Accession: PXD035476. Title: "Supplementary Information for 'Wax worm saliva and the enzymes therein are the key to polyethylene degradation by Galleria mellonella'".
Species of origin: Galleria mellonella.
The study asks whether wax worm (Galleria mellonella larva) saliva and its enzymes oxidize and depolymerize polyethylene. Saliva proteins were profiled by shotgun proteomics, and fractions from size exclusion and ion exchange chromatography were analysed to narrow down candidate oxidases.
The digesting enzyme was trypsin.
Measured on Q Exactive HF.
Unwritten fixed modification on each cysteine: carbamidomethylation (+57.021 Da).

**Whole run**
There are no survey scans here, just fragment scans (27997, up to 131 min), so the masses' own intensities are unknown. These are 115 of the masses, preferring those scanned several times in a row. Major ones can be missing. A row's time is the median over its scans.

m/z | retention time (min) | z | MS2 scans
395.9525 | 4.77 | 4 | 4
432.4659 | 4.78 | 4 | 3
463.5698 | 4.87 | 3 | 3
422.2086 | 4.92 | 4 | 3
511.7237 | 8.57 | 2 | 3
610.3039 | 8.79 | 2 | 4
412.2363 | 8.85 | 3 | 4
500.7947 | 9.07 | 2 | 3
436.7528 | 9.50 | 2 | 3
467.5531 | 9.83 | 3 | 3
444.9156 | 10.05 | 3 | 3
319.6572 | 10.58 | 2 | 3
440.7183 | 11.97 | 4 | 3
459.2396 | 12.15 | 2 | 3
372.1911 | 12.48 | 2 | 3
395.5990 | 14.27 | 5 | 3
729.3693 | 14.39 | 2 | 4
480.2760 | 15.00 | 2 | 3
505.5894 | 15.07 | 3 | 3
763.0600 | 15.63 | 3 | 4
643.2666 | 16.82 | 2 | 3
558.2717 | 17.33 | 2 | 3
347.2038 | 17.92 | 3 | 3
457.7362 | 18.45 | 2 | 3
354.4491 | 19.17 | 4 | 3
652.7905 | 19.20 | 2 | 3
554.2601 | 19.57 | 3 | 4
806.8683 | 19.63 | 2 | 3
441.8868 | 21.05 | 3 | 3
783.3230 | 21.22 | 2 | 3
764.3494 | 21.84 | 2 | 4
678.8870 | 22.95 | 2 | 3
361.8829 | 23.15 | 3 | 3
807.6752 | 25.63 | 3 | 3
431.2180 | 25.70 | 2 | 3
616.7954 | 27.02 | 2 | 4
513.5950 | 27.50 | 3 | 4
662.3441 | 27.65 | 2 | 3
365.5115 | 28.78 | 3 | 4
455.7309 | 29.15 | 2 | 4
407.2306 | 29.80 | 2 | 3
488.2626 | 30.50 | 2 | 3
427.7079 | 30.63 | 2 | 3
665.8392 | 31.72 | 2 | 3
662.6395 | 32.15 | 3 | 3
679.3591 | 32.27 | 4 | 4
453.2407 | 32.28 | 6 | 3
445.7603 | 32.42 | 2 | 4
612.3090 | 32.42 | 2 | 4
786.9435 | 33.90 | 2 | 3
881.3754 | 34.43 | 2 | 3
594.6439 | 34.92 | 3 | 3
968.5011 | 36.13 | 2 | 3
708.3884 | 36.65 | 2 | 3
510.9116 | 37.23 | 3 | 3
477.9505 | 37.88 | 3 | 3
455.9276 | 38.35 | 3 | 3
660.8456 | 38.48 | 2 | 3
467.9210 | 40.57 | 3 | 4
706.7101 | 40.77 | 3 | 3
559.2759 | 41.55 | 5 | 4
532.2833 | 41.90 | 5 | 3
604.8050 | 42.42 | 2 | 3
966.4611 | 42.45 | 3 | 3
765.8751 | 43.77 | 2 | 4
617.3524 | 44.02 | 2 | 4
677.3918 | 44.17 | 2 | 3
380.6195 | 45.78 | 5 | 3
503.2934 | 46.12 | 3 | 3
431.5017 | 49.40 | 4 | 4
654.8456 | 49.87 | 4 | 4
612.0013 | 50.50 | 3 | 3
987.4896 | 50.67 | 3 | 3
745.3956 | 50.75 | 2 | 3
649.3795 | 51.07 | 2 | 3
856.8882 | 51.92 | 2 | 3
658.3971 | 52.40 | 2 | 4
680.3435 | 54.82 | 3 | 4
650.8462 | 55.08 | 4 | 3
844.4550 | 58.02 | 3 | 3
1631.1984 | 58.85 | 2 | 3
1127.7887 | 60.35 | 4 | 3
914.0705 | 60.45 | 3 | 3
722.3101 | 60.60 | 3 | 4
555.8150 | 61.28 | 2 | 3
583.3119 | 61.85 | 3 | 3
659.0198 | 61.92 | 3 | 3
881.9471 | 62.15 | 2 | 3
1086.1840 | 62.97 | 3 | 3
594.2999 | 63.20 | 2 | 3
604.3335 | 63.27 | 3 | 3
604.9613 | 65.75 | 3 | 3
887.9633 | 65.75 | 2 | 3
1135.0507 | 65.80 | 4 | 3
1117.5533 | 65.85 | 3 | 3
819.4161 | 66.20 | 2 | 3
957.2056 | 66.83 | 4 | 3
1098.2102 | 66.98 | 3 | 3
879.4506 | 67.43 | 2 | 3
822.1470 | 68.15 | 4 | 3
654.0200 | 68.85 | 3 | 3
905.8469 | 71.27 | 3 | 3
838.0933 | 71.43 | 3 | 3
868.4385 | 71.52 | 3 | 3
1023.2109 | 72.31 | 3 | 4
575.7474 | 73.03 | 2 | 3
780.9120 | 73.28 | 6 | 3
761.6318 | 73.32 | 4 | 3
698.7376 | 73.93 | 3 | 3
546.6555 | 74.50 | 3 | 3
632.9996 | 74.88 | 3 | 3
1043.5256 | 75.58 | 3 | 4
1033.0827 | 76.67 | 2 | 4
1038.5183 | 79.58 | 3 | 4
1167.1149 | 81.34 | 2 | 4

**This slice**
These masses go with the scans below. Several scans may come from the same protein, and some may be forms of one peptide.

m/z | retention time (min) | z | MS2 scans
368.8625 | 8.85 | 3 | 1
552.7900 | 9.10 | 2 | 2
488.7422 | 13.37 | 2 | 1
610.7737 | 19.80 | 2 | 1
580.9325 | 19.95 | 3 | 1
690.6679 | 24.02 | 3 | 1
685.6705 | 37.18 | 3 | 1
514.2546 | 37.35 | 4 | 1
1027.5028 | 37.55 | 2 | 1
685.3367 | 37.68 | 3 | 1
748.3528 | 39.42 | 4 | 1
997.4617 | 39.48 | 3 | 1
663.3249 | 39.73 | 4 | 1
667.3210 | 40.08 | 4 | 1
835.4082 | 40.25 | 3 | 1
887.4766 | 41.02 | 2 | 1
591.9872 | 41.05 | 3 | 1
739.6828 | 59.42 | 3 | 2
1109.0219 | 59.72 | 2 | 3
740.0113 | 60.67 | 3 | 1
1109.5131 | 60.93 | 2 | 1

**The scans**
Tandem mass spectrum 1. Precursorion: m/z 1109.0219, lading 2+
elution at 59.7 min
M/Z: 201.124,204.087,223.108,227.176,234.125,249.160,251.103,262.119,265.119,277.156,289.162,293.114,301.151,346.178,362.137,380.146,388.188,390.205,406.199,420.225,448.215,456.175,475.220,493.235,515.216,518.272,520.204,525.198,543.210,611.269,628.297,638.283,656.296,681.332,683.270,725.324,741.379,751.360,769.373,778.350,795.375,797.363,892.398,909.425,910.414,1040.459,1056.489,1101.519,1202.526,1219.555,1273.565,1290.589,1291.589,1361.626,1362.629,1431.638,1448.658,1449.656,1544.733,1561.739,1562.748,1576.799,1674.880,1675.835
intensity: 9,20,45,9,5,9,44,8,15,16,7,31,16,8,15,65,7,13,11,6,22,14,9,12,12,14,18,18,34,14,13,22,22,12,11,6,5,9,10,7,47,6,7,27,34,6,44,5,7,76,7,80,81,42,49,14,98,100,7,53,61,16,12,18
Candidate: SYEYLLSAAYFNNYQTNR 99%
Source protein: Ferritin (LOC113510017, A0A6J3C1B1)
Ion assignments:
mz,ion
289.162,y2
390.205,y3
518.272,y4
681.332,y5
795.375,y6
909.425,y7
1056.489,y8
1219.555,y9
1290.589,y10
1361.626,y11
1448.658,y12
1561.739,y13
251.103,b2
380.146,b3
543.210,b4
656.296,b5
769.373,b6
778.350,y6-17
892.398,y7-17
1202.526,y9-17
1273.565,y10-17
1431.638,y12-17
1544.733,y13-17
362.137,b3-18
525.198,b4-18
638.283,b5-18
751.360,b6-18
223.108,a2
515.216,a4
628.297,a5
741.379,a6
201.124,internal LS
227.176,internal LL
234.125,internal FN-28
249.160,internal YL-28
262.119,internal FN
265.119,internal YE-28
277.156,internal YL
293.114,internal YE
388.188,internal EYL-18
406.199,internal EYL
456.175,internal YEY
1291.589,y10 M+1
1362.629,y11 M+1
1449.656,y12 M+1
1562.748,y13 M+1

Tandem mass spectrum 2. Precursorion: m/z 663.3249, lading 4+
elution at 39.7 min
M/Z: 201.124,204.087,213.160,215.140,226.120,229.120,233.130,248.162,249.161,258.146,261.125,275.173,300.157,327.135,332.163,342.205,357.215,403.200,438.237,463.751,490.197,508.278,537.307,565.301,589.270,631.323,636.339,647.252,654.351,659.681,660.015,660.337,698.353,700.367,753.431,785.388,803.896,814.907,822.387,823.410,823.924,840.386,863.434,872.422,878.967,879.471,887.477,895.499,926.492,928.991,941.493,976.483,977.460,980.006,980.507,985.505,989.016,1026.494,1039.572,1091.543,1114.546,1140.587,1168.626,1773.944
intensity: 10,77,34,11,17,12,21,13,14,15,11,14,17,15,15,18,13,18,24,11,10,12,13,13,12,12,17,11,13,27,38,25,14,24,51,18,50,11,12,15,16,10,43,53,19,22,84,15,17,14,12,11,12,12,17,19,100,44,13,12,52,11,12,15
Candidate: KNYTVELHELESLAK carrying about 876 Da of N-glycan of unsettled composition 90%
Source protein: Ferritin (LOC113510017, A0A6J3C1B1)
Ion assignments:
mz,ion
926.492,y8
463.751,y8^2+
1039.572,y9
1168.626,y10
823.410,y14^2+
985.505,b8
1114.546,b9
201.124,y2-17
814.907,y14-17^2+
226.120,b2-17
204.087,HexNAc
659.681,Y1^3+
887.477,Y0^2+
989.016,Y1^2+
1773.944,Y0
660.015,Y1^3+ M+1

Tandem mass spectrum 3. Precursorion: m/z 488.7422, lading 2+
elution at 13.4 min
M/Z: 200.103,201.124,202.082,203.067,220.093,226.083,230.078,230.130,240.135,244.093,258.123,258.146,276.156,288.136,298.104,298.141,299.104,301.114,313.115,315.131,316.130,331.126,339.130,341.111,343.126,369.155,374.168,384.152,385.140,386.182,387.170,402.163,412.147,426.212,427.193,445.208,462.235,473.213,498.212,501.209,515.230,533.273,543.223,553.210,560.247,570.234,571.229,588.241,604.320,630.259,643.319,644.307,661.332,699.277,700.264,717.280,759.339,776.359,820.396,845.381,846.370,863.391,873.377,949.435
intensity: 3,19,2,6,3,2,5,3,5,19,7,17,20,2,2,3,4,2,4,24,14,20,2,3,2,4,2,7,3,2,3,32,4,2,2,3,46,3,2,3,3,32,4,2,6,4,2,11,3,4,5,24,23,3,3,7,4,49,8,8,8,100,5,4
Candidate: LSDQAWEK 99%
Source protein: Ferritin (LOC113510017, A0A6J3C1B1)
Ion assignments:
mz,ion
276.156,y2
462.235,y3
533.273,y4
661.332,y5
776.359,y6
863.391,y7
201.124,b2
258.146,y2-18
445.208,y3-17
643.319,y5-18
644.307,y5-17
759.339,y6-17
845.381,y7-18
846.370,y7-17
298.141,b3-18
200.103,internal QA
203.067,internal SD
230.130,internal AW-28
244.093,internal DQ
258.123,internal AW
288.136,internal WE-28
313.115,internal SDQ-18
315.131,internal DQA
316.130,internal WE
331.126,internal SDQ
369.155,internal AWE-18
386.182,internal QAW
387.170,internal AWE
402.163,internal SDQA
501.209,internal DQAW

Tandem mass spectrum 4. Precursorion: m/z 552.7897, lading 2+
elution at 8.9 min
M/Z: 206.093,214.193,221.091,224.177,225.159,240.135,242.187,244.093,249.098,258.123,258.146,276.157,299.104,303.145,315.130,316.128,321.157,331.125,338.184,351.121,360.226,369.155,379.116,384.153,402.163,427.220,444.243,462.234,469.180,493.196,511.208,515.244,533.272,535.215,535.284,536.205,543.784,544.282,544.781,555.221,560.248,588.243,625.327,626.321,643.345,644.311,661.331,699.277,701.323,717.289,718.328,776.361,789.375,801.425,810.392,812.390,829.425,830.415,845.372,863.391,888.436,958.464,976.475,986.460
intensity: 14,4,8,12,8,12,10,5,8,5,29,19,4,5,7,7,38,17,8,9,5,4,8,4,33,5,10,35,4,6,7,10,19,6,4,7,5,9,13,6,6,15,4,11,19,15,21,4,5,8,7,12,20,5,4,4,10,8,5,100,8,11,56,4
Compared with scan 3, the neutral mass is about 128.10 Da heavier. Shared peaks include scan 3's y2, y3, y4, y5, y6 and y7.
Candidate: KLSDQAWEK 99%
Source protein: Ferritin (LOC113510017, A0A6J3C1B1)
Ion assignments:
mz,ion
276.157,y2
462.234,y3
533.272,y4
661.331,y5
776.361,y6
863.391,y7
976.475,y8
242.187,b2
444.243,b4
643.345,b6
829.425,b7
958.464,b8
258.146,y2-18
644.311,y5-17
845.372,y7-18
224.177,b2-18
225.159,b2-17
427.220,b4-17
625.327,b6-18
626.321,b6-17
812.390,b7-17
214.193,a2
801.425,a7
543.784,parent-18^2+
244.093,internal DQ
258.123,internal AW
315.130,internal DQA
316.128,internal WE
331.125,internal SDQ
402.163,internal SDQA

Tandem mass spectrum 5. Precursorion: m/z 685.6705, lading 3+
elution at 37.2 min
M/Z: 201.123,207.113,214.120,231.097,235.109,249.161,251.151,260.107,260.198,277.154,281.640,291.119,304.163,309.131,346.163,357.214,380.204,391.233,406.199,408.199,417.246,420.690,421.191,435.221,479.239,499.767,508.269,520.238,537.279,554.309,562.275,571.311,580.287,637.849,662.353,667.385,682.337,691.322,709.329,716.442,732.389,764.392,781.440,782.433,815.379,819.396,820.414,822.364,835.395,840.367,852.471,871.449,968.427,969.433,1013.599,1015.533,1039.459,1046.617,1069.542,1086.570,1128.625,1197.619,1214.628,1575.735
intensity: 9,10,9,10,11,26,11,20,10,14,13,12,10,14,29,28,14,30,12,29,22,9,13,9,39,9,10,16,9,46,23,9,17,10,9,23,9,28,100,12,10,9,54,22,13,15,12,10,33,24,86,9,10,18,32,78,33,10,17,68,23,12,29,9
Candidate: HGNVATEMQAYANLHLER via the M+1 peak 99%
Source protein: Ferritin (LOC113510017, A0A6J3C1B1)
Ion assignments:
mz,ion
304.163,y2
417.246,y3
554.309,y4
667.385,y5
781.440,y6
852.471,y7
1015.533,y8
508.269,y8^2+
1086.570,y9
1214.628,y10
309.131,b3
408.199,b4
479.239,b5
580.287,b6
709.329,b7
840.367,b8
420.690,b8^2+
968.427,b9
1039.459,b10
520.238,b10^2+
537.279,y4-17
1069.542,y9-17
1197.619,y10-17
815.379,y14-17^2+
291.119,b3-18
562.275,b6-18
281.640,b6-18^2+
691.322,b7-18
346.163,b7-18^2+
822.364,b8-18
380.204,a4
207.113,internal AY-28
214.120,internal NV
231.097,internal TE
235.109,internal AY
251.151,internal LH
260.107,internal MQ
421.191,b8^2+ M+1
969.433,b9 M+1

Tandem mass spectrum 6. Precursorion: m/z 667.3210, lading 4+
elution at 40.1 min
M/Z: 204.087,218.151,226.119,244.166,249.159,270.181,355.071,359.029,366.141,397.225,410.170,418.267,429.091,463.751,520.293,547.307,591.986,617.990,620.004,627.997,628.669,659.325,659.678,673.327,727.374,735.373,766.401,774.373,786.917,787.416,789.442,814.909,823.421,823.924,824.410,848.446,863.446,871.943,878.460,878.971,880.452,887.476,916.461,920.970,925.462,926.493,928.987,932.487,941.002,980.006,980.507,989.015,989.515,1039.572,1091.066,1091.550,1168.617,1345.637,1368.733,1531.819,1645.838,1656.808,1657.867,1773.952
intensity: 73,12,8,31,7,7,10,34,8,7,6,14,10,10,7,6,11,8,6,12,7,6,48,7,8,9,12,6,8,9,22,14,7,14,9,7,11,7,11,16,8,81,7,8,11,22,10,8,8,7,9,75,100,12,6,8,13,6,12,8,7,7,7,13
Candidate: KN(HexNAc2Hex3)YTVELHELESLAK 90%
Source protein: Ferritin (LOC113510017, A0A6J3C1B1)
Ion assignments:
mz,ion
218.151,y2
418.267,y4
547.307,y5
789.442,y7
926.493,y8
463.751,y8^2+
1039.572,y9
520.293,y9^2+
1168.617,y10
1368.733,y12
1531.819,y13
766.401,y13^2+
1645.838,y14
823.421,y14^2+
735.373,b6
848.446,b7
814.909,y14-17^2+
226.119,b2-17
204.087,HexNAc
366.141,HexHexNAc
591.986,Y0^3+
659.678,Y1^3+
727.374,Y2^3+
887.476,Y0^2+
989.015,Y1^2+
1773.952,Y0
823.924,y14^2+ M+1
989.515,Y1^2+ M+1

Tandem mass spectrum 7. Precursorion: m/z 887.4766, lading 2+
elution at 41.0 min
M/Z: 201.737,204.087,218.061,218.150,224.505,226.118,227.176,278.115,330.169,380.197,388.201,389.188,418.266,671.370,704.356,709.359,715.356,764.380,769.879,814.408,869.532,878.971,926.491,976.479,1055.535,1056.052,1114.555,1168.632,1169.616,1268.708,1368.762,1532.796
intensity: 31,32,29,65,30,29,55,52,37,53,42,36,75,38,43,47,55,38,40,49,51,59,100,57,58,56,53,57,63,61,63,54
Candidate: KNYTVELHELESLAK 98%
Source protein: Ferritin (LOC113510017, A0A6J3C1B1)
Ion assignments:
mz,ion
218.150,y2
418.266,y4
926.491,y8
1168.632,y10
1114.555,b9
814.408,b14^2+
226.118,b2-17
388.201,b3-18
389.188,b3-17
878.971,parent-17^2+
330.169,internal TVE

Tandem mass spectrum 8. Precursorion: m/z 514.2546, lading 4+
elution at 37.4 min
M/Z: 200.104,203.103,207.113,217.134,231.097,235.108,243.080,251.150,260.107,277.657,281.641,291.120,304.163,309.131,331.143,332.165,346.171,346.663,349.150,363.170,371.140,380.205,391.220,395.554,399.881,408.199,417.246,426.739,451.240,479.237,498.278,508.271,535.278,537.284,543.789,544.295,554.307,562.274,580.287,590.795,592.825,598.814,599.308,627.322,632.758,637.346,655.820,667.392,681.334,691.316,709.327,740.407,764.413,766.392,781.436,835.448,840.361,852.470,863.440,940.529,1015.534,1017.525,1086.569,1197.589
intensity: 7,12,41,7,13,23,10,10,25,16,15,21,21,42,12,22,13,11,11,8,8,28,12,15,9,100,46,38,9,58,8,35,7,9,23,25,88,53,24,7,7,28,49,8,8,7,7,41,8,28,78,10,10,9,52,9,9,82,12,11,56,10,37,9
Candidate: HGNVATEMQAYANLHLER 99%
Source protein: Ferritin (LOC113510017, A0A6J3C1B1)
Ion assignments:
mz,ion
304.163,y2
417.246,y3
554.307,y4
277.657,y4^2+
667.392,y5
781.436,y6
391.220,y6^2+
852.470,y7
426.739,y7^2+
1015.534,y8
508.271,y8^2+
1086.569,y9
543.789,y9^2+
309.131,b3
408.199,b4
479.237,b5
580.287,b6
709.327,b7
840.361,b8
537.284,y4-17
764.413,y6-17
835.448,y7-17
535.278,y9-17^2+
598.814,y10-18^2+
599.308,y10-17^2+
291.120,b3-18
562.274,b6-18
281.641,b6-18^2+
691.316,b7-18
380.205,a4
451.240,a5
681.334,a7
200.104,internal QA
203.103,internal TE-28
207.113,internal AY-28
231.097,internal TE
235.108,internal AY
251.150,internal LH
260.107,internal MQ
331.143,internal MQA
349.150,internal YAN
363.170,internal QAY
544.295,y9^2+ M+1

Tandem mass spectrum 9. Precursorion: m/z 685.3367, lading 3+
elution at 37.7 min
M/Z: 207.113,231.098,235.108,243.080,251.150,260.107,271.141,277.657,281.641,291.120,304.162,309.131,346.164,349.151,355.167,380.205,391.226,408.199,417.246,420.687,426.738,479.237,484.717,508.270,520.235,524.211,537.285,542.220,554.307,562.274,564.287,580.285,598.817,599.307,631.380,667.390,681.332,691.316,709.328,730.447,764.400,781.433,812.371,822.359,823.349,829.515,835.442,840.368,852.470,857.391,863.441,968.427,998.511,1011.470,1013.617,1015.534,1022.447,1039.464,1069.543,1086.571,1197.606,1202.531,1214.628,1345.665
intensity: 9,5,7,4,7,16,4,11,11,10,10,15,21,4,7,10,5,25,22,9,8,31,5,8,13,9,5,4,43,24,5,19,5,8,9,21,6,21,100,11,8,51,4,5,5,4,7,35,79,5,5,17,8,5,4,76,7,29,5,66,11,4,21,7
The same neutral mass as scan 8, in a different charge state and at about the same time. The peaks in common include that scan's y4^2+, y5, y6, y7, y7^2+, y8, y8^2+ and y9.
Candidate: HGNVATEMQAYANLHLER 99%
Source protein: Ferritin (LOC113510017, A0A6J3C1B1)
Ion assignments:
mz,ion
304.162,y2
417.246,y3
554.307,y4
277.657,y4^2+
667.390,y5
781.433,y6
852.470,y7
426.738,y7^2+
1015.534,y8
508.270,y8^2+
1086.571,y9
1214.628,y10
1345.665,y11
309.131,b3
408.199,b4
479.237,b5
580.285,b6
709.328,b7
355.167,b7^2+
840.368,b8
420.687,b8^2+
968.427,b9
484.717,b9^2+
1039.464,b10
520.235,b10^2+
1202.531,b11
764.400,y6-17
835.442,y7-17
998.511,y8-17
1069.543,y9-17
1197.606,y10-17
598.817,y10-18^2+
599.307,y10-17^2+
291.120,b3-18
562.274,b6-18
281.641,b6-18^2+
691.316,b7-18
346.164,b7-18^2+
822.359,b8-18
823.349,b8-17
1022.447,b10-17
380.205,a4
681.332,a7
812.371,a8
1011.470,a10
207.113,internal AY-28
231.098,internal TE
235.108,internal AY
251.150,internal LH
260.107,internal MQ
271.141,internal GNV
349.151,internal YAN

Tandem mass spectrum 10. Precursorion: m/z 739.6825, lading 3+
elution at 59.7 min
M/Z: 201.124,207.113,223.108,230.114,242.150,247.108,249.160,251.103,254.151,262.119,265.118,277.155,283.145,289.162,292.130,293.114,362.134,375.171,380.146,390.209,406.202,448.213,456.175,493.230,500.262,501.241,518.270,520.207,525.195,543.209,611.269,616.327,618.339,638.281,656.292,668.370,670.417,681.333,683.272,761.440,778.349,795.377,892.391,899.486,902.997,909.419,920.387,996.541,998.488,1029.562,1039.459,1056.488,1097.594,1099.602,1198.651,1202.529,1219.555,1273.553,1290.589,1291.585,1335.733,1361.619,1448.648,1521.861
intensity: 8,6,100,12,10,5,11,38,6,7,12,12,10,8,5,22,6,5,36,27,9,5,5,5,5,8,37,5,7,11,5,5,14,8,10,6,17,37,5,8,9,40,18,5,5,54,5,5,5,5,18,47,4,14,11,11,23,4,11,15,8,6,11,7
Same neutral mass as scan 1, at another charge and at about the same time. Shared peaks include that scan's y5, y6, y7, y8, y9, y10, y11 and y12.
Candidate: SYEYLLSAAYFNNYQTNR 99%
Source protein: Ferritin (LOC113510017, A0A6J3C1B1)
Ion assignments:
mz,ion
289.162,y2
390.209,y3
518.270,y4
681.333,y5
795.377,y6
909.419,y7
1056.488,y8
1219.555,y9
1290.589,y10
1361.619,y11
1448.648,y12
251.103,b2
380.146,b3
543.209,b4
656.292,b5
998.488,b9
500.262,y4-18
501.241,y4-17
778.349,y6-17
892.391,y7-17
1039.459,y8-17
1202.529,y9-17
1273.553,y10-17
362.134,b3-18
525.195,b4-18
638.281,b5-18
223.108,a2
201.124,internal LS
230.114,internal QT
249.160,internal YL-28
262.119,internal FN
265.118,internal YE-28
277.155,internal YL
292.130,internal YQ
293.114,internal YE
456.175,internal YEY
1291.585,y10 M+1
Looks chimeric with: LQAGYYPLLTTHQIPFAQR [z=3] - b2 242.150, y5 618.339, y8 996.541, y9 1097.594, y13 1521.861

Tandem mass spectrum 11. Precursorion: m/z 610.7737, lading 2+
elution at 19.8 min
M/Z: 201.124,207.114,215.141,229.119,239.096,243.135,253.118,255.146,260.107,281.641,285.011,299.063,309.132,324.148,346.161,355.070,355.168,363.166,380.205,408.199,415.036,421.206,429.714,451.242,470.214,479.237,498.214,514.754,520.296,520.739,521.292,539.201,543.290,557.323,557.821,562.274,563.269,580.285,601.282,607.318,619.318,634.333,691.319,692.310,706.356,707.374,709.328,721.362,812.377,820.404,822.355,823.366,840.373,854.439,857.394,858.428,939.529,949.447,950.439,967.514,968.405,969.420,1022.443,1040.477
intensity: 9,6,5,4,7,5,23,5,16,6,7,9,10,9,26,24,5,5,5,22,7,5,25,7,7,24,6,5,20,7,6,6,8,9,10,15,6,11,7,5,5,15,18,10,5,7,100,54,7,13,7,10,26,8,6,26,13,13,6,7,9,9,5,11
Against scan 9, this peptide measures about 833.46 Da lighter. Recurring here: scan 9's b3, b4, b5, b6, b7, b7^2+ and b8. Shifted by that mass: that scan's y9 to 253.118 (y2 here).
Candidate: HGNVATEMQAY 99%
Source protein: Ferritin (LOC113510017, A0A6J3C1B1)
Ion assignments:
mz,ion
253.118,y2
309.132,b3
408.199,b4
479.237,b5
580.285,b6
709.328,b7
355.168,b7^2+
840.373,b8
363.166,y3-18
562.274,b6-18
281.641,b6-18^2+
691.319,b7-18
692.310,b7-17
346.161,b7-18^2+
822.355,b8-18
1022.443,b10-17
380.205,a4
451.242,a5
812.377,a8

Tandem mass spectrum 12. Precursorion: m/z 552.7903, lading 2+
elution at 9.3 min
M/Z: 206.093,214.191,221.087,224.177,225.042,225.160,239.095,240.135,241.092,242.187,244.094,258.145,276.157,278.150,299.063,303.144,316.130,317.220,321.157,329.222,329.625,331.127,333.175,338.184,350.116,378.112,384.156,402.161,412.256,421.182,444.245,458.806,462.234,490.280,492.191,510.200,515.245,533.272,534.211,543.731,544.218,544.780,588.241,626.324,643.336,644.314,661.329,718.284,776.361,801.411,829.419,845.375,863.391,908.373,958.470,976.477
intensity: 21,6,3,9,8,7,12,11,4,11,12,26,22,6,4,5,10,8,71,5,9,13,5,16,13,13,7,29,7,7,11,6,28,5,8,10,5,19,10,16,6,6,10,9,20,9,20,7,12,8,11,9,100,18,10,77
The same precursor as scan 4 and at about the same time. Recurring here: scan 4's b8, y2, y3, y4, y5, y6, y7 and y8.
Candidate: KLSDQAWEK 99%
Source protein: Ferritin (LOC113510017, A0A6J3C1B1)
Ion assignments:
mz,ion
276.157,y2
462.234,y3
533.272,y4
661.329,y5
776.361,y6
863.391,y7
976.477,y8
242.187,b2
329.222,b3
444.245,b4
643.336,b6
829.419,b7
958.470,b8
258.145,y2-18
644.314,y5-17
845.375,y7-18
224.177,b2-18
225.160,b2-17
626.324,b6-17
214.191,a2
244.094,internal DQ
316.130,internal WE
331.127,internal SDQ
402.161,internal SDQA

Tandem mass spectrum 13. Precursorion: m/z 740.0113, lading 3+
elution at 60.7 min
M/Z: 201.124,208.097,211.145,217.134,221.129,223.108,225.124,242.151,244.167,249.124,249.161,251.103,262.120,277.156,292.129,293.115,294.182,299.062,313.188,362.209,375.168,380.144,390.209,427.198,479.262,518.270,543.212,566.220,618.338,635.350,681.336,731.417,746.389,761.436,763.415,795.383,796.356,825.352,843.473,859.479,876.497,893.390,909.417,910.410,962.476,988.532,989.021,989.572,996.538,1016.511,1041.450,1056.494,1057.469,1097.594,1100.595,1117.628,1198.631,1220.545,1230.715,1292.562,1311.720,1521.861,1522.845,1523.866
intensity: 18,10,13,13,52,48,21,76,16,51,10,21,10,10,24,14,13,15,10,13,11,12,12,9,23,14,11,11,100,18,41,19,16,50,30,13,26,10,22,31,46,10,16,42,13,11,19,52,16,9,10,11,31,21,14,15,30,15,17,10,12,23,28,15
Compared with scan 1, the neutral mass is about 0.98 Da heavier. The peaks in common include that scan's b2, b3, b4, y3, y4 and y5. Moved by the same mass: that scan's y6 to 796.356, y7 to 910.410, y8 to 1057.469, y9 to 1220.545.
Candidate: SYEYLLSAAYFNN(deam)YQTNR 70%; else SYEYLLSAAYFN(deam)NYQTNR 25%
The fragments leave the site open.
Source protein: Ferritin (LOC113510017, A0A6J3C1B1)
Ion assignments (best match):
mz,ion
390.209,y3
518.270,y4
681.336,y5
796.356,y6
910.410,y7
1057.469,y8
1220.545,y9
251.103,b2
380.144,b3
543.212,b4
893.390,y7-17
909.417,b8-18
223.108,a2

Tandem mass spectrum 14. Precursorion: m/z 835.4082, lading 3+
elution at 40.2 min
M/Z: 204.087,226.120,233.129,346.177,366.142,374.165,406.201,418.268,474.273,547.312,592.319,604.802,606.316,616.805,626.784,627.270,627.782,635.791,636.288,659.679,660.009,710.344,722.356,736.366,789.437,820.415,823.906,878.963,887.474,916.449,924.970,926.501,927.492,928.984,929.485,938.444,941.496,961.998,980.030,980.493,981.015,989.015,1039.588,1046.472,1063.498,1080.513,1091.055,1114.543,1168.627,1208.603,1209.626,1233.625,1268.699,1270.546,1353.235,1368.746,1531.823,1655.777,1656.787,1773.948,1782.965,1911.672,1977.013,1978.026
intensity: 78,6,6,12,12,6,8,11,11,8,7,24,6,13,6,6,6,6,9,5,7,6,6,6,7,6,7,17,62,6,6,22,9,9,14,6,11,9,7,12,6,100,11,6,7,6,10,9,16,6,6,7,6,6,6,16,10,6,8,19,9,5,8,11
Candidate: KN(HexNAc2Hex2)YTVELHELESLAK 90%
Source protein: Ferritin (LOC113510017, A0A6J3C1B1)
Ion assignments:
mz,ion
418.268,y4
547.312,y5
789.437,y7
926.501,y8
1039.588,y9
1168.627,y10
1368.746,y12
1531.823,y13
406.201,b3
606.316,b5
1114.543,b9
722.356,b12^2+
226.120,b2-17
1209.626,b10-18
204.087,HexNAc
366.142,HexHexNAc
659.679,Y1^3+
887.474,Y0^2+
989.015,Y1^2+
1773.948,Y0
1977.013,Y1
660.009,Y1^3+ M+1
1978.026,Y1 M+1

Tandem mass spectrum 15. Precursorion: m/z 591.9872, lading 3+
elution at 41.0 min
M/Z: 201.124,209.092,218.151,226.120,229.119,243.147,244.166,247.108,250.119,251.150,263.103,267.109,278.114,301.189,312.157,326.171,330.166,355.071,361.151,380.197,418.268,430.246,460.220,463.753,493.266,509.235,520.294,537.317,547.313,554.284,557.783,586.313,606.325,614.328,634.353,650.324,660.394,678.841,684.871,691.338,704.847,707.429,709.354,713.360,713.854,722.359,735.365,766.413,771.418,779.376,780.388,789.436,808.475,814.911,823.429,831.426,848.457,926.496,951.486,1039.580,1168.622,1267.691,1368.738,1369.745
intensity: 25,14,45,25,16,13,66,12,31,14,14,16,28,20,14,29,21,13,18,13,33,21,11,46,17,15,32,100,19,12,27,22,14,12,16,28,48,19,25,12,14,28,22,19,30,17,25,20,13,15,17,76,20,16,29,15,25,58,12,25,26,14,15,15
Same neutral mass as scan 7, at another charge and at about the same time. Recurring here: that scan's y2, y4, y8 and y10.
Candidate: KNYTVELHELESLAK 99%
Source protein: Ferritin (LOC113510017, A0A6J3C1B1)
Ion assignments:
mz,ion
218.151,y2
418.268,y4
547.313,y5
660.394,y6
789.436,y7
926.496,y8
463.753,y8^2+
1039.580,y9
520.294,y9^2+
1168.622,y10
1267.691,y11
634.353,y11^2+
1368.738,y12
684.871,y12^2+
766.413,y13^2+
823.429,y14^2+
243.147,b2
606.325,b5
735.365,b6
848.457,b7
493.266,b8^2+
557.783,b9^2+
614.328,b10^2+
678.841,b11^2+
722.359,b12^2+
201.124,y2-17
771.418,y7-18
814.911,y14-17^2+
226.120,b2-17
831.426,b7-17
713.360,b12-18^2+
713.854,b12-17^2+
586.313,parent-17^3+
229.119,internal VE
250.119,internal NY-28
251.150,internal LH
267.109,internal HE
278.114,internal NY
312.157,internal TVE-18
330.166,internal TVE
380.197,internal ELH
509.235,internal ELHE
1369.745,y12 M+1

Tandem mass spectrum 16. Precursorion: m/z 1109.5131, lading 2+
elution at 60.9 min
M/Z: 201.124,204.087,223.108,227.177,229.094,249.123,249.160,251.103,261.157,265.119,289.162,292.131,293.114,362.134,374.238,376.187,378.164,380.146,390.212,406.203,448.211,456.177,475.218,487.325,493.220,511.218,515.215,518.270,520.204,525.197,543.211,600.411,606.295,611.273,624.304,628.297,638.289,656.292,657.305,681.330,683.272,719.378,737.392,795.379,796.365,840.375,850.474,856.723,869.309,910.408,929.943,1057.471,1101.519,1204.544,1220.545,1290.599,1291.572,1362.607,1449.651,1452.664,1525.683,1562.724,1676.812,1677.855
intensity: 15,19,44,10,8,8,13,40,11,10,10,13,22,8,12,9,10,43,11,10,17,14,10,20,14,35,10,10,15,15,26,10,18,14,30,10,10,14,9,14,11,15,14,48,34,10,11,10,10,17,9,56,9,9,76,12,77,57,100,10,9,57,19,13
Compared with scan 1, this peptide measures about 0.98 Da heavier. Recurring here: that scan's b3, b4, b5, y2, y3, y4, y5 and y6. Moved by the same mass: that scan's y7 to 910.408, y8 to 1057.471, y9 to 1220.545, y10 to 1291.572, y11 to 1362.607.
Candidate: SYEYLLSAAYFN(deam)NYQTNR 65%; else SYEYLLSAAYFNN(deam)YQTNR 30%
The fragments leave the site open.
Source protein: Ferritin (LOC113510017, A0A6J3C1B1)
Ion assignments (best match):
mz,ion
289.162,y2
390.212,y3
518.270,y4
681.330,y5
795.379,y6
910.408,y7
1057.471,y8
1220.545,y9
1291.572,y10
1362.607,y11
1449.651,y12
1562.724,y13
251.103,b2
380.146,b3
543.211,b4
656.292,b5
362.134,b3-18
525.197,b4-18
638.289,b5-18
1290.599,b11-18
223.108,a2
515.215,a4
628.297,a5
201.124,internal LS
227.177,internal LL
265.119,internal YE-28
292.131,internal YQ
293.114,internal YE
456.177,internal YEY

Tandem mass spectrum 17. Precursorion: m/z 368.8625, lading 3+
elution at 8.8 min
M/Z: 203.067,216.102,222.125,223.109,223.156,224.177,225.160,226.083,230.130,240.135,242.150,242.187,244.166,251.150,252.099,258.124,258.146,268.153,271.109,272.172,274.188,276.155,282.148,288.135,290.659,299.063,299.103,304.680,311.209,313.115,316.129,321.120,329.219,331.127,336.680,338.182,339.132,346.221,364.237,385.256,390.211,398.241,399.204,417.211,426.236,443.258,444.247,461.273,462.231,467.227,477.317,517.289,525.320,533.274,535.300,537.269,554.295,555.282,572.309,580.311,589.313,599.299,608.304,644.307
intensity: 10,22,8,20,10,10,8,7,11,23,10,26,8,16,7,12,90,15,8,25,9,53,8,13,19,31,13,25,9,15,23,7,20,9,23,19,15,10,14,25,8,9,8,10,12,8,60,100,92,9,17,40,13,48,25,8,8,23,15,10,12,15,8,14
The same neutral mass as scan 12, at another charge and at about the same time. Recurring here: that scan's b2, b3, b4, y2, y3 and y4.
Candidate: KLSDQAWEK 99%
Source protein: Ferritin (LOC113510017, A0A6J3C1B1)
Ion assignments:
mz,ion
276.155,y2
462.231,y3
533.274,y4
242.187,b2
329.219,b3
444.247,b4
572.309,b5
258.146,y2-18
223.109,y3-17^2+
644.307,y5-17
224.177,b2-18
225.160,b2-17
311.209,b3-18
426.236,b4-18
554.295,b5-18
555.282,b5-17
313.115,internal SDQ-18
331.127,internal SDQ

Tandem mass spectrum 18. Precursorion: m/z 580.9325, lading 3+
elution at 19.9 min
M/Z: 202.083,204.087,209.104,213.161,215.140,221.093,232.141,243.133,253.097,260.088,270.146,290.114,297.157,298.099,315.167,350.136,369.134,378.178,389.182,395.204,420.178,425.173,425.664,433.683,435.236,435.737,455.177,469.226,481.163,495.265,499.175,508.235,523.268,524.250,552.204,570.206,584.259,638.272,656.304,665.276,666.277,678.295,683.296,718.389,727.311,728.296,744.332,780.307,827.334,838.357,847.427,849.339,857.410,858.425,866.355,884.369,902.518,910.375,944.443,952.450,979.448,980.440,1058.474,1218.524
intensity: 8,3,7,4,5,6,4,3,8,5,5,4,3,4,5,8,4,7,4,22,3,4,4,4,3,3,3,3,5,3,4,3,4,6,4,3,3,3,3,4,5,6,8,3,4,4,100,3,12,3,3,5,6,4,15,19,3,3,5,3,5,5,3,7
Candidate: NSLAHCNSIYGEYGR 99%
Source protein: Ferritin (LOC113510017, A0A6J3C1B1)
Ion assignments:
mz,ion
232.141,y2
395.204,y3
524.250,y4
744.332,y6
857.410,y7
944.443,y8
1218.524,y10
678.295,y11^2+
202.083,b2
315.167,b3
523.268,b5
683.296,b6
884.369,b8
378.178,y3-17
727.311,y6-17
297.157,b3-18
665.276,b6-18
666.277,b6-17
780.307,b7-17
866.355,b8-18
433.683,b8-18^2+
979.448,b9-18
980.440,b9-17
495.265,a5
209.104,internal AH
221.093,internal YG
298.099,internal HC
350.136,internal YGE
369.134,internal AHC
499.175,internal HCNS

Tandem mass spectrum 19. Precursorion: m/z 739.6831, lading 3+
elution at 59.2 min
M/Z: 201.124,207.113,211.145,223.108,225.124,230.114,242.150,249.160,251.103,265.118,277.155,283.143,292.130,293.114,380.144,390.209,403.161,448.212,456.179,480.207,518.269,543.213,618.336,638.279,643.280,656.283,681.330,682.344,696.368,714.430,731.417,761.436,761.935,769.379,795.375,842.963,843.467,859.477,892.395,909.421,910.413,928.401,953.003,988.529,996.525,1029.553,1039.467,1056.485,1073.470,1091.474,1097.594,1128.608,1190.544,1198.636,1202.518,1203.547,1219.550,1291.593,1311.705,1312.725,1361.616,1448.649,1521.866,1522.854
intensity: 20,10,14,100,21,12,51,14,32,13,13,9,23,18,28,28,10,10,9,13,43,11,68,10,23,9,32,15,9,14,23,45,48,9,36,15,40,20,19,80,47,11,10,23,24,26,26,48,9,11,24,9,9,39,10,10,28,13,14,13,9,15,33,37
The same neutral mass as scan 1, in a different charge state. Recurring here: scan 1's y4, y5, y6, y7, y8, y9, y11 and y12.
Candidate: SYEYLLSAAYFNNYQTNR 99%
Source protein: Ferritin (LOC113510017, A0A6J3C1B1)
Ion assignments:
mz,ion
390.209,y3
518.269,y4
681.330,y5
795.375,y6
909.421,y7
1056.485,y8
1219.550,y9
1361.616,y11
1448.649,y12
251.103,b2
380.144,b3
543.213,b4
656.283,b5
769.379,b6
892.395,y7-17
1039.467,y8-17
1202.518,y9-17
638.279,b5-18
223.108,a2
230.114,internal SAA
456.179,internal YEY

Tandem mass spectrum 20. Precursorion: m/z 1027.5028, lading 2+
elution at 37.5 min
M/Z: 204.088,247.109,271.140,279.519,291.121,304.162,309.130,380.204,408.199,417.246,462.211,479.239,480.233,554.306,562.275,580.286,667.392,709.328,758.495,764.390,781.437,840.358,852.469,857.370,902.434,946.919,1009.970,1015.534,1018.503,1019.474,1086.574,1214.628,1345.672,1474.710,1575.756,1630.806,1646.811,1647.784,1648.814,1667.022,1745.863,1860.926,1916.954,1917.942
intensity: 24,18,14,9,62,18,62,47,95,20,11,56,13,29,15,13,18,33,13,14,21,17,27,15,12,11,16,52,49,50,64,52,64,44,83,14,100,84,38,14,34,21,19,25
Same neutral mass as scan 8, in a different charge state and at about the same time. The peaks in common include scan 8's y2, y3, y4, y5, y6, y7, y8 and y9.
Candidate: HGNVATEMQAYANLHLER 99%
Source protein: Ferritin (LOC113510017, A0A6J3C1B1)
Ion assignments:
mz,ion
304.162,y2
417.246,y3
554.306,y4
667.392,y5
781.437,y6
852.469,y7
1015.534,y8
1086.574,y9
1214.628,y10
1345.672,y11
1474.710,y12
1575.756,y13
1646.811,y14
1745.863,y15
1916.954,y17
309.130,b3
408.199,b4
479.239,b5
580.286,b6
709.328,b7
840.358,b8
291.121,b3-18
462.211,b5-17
562.275,b6-18
380.204,a4
1018.503,parent-18^2+
271.140,internal GNV
1917.942,y17 M+1

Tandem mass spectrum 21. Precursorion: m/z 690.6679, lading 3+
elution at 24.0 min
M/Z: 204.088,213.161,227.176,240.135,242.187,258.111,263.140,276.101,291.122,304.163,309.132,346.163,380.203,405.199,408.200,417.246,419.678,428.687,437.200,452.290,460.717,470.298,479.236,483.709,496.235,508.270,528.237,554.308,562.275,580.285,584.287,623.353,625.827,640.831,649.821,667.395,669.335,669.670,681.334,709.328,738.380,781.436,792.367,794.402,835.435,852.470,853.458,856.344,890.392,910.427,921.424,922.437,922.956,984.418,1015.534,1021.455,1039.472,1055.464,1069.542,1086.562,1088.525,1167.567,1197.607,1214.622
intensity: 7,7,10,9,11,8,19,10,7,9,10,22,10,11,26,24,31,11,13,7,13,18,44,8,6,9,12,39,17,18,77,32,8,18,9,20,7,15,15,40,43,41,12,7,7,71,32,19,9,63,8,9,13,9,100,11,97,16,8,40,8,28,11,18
Compared with scan 20, this peptide measures about 15.99 Da heavier. The peaks in common include scan 20's y3, y4, y5, y6, y7, y8, y9 and y10.
Candidate: HGNVATEM(ox)QAYANLHLER 99%
Source protein: Ferritin (LOC113510017, A0A6J3C1B1)
Ion assignments:
mz,ion
304.163,y2
417.246,y3
554.308,y4
667.395,y5
781.436,y6
852.470,y7
1015.534,y8
508.270,y8^2+
1086.562,y9
1214.622,y10
681.334,y11^2+
309.132,b3
408.200,b4
479.236,b5
580.285,b6
709.328,b7
428.687,b8^2+
984.418,b9
1055.464,b10
528.237,b10^2+
835.435,y7-17
1069.542,y9-17
1197.607,y10-17
291.122,b3-18
562.275,b6-18
346.163,b7-18^2+
792.367,b8-64
419.678,b8-18^2+
483.709,b9-18^2+
380.203,a4
669.335,parent-64^3+
276.101,internal M(ox)Q
669.670,parent-64^3+ M+1

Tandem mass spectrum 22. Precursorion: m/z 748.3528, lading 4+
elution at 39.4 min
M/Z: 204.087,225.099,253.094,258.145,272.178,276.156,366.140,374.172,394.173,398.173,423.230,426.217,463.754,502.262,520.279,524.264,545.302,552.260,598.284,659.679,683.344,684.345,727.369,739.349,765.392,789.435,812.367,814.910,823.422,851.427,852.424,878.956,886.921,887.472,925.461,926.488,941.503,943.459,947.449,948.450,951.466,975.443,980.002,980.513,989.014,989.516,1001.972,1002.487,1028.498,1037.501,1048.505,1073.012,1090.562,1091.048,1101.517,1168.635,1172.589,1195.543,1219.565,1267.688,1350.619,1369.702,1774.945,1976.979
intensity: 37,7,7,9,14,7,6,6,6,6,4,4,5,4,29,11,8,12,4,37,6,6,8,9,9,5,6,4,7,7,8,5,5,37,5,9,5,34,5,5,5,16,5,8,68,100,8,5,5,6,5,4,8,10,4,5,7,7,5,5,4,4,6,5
Candidate: KNYTVELHELESLAK carrying about 1216 Da of N-glycan of unsettled composition 90%
Source protein: Ferritin (LOC113510017, A0A6J3C1B1)
Ion assignments:
mz,ion
789.435,y7
926.488,y8
463.754,y8^2+
1168.635,y10
1267.688,y11
423.230,y11^3+
823.422,y14^2+
814.910,y14-17^2+
204.087,HexNAc
366.140,HexHexNAc
659.679,Y1^3+
727.369,Y2^3+
887.472,Y0^2+
989.014,Y1^2+
1090.562,Y2^2+
1976.979,Y1
989.516,Y1^2+ M+1

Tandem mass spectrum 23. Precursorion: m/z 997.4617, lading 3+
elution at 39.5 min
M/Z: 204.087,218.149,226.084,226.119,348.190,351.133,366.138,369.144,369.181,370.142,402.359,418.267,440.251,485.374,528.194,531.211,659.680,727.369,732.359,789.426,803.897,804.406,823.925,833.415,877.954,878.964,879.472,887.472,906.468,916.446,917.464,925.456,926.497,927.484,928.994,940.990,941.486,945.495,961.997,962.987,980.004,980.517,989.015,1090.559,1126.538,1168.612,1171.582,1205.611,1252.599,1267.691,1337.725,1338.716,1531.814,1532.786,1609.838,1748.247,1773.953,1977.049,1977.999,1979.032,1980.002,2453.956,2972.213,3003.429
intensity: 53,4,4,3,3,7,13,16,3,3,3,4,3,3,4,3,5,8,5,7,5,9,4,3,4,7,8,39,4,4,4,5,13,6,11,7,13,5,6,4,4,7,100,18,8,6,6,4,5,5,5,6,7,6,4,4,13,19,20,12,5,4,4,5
Candidate: KN(HexNAc2Hex5)YTVELHELESLAK 90%
Source protein: Ferritin (LOC113510017, A0A6J3C1B1)
Ion assignments:
mz,ion
218.149,y2
418.267,y4
789.426,y7
926.497,y8
1168.612,y10
1267.691,y11
1531.814,y13
226.119,b2-17
1609.838,b14-18
204.087,HexNAc
366.138,HexHexNAc
528.194,Hex2HexNAc
659.680,Y1^3+
727.369,Y2^3+
887.472,Y0^2+
989.015,Y1^2+
1090.559,Y2^2+
1171.582,Y3^2+
1252.599,Y4^2+
1773.953,Y0
1977.049,Y1

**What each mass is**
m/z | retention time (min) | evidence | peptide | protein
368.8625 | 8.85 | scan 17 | KLSDQAWEK | Ferritin (A0A6J3C1B1)
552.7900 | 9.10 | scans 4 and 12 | KLSDQAWEK | Ferritin (A0A6J3C1B1)
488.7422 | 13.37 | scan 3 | LSDQAWEK | Ferritin (A0A6J3C1B1)
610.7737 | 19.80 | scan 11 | HGNVATEMQAY | Ferritin (A0A6J3C1B1)
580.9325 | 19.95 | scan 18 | NSLAHCNSIYGEYGR | Ferritin (A0A6J3C1B1)
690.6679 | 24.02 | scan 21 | HGNVATEM(ox)QAYANLHLER | Ferritin (A0A6J3C1B1)
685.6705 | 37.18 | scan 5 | HGNVATEMQAYANLHLER via the M+1 peak | Ferritin (A0A6J3C1B1)
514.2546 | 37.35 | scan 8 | HGNVATEMQAYANLHLER | Ferritin (A0A6J3C1B1)
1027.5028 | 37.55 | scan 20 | HGNVATEMQAYANLHLER | Ferritin (A0A6J3C1B1)
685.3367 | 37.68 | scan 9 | HGNVATEMQAYANLHLER | Ferritin (A0A6J3C1B1)
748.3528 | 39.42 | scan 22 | KNYTVELHELESLAK carrying about 1216 Da of N-glycan of unsettled composition | Ferritin (A0A6J3C1B1)
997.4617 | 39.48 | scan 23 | KN(HexNAc2Hex5)YTVELHELESLAK | Ferritin (A0A6J3C1B1)
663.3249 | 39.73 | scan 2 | KNYTVELHELESLAK plus an N-glycan near 876 Da; its composition is open | Ferritin (A0A6J3C1B1)
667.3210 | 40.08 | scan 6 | KN(HexNAc2Hex3)YTVELHELESLAK | Ferritin (A0A6J3C1B1)
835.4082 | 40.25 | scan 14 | KN(HexNAc2Hex2)YTVELHELESLAK | Ferritin (A0A6J3C1B1)
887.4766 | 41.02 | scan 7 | KNYTVELHELESLAK | Ferritin (A0A6J3C1B1)
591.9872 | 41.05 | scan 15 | KNYTVELHELESLAK | Ferritin (A0A6J3C1B1)
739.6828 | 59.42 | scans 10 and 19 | SYEYLLSAAYFNNYQTNR | Ferritin (A0A6J3C1B1)
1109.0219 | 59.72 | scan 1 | SYEYLLSAAYFNNYQTNR | Ferritin (A0A6J3C1B1)
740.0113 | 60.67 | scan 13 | SYEYLLSAAYFNN(deam)YQTNR (site uncertain) | Ferritin (A0A6J3C1B1)
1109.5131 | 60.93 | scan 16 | SYEYLLSAAYFN(deam)NYQTNR (site uncertain) | Ferritin (A0A6J3C1B1)

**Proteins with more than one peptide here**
- Scans 1, 2, 3, 4, 5, 6, 7, 8, 9, 10, 11, 12, 13, 14, 15, 16, 17, 18, 19, 20, 21, 22 and 23: 7 peptides of Ferritin (LOC113510017, A0A6J3C1B1). These scans cover residues 43-93, 102-110 and 139-153 of its 237 residues.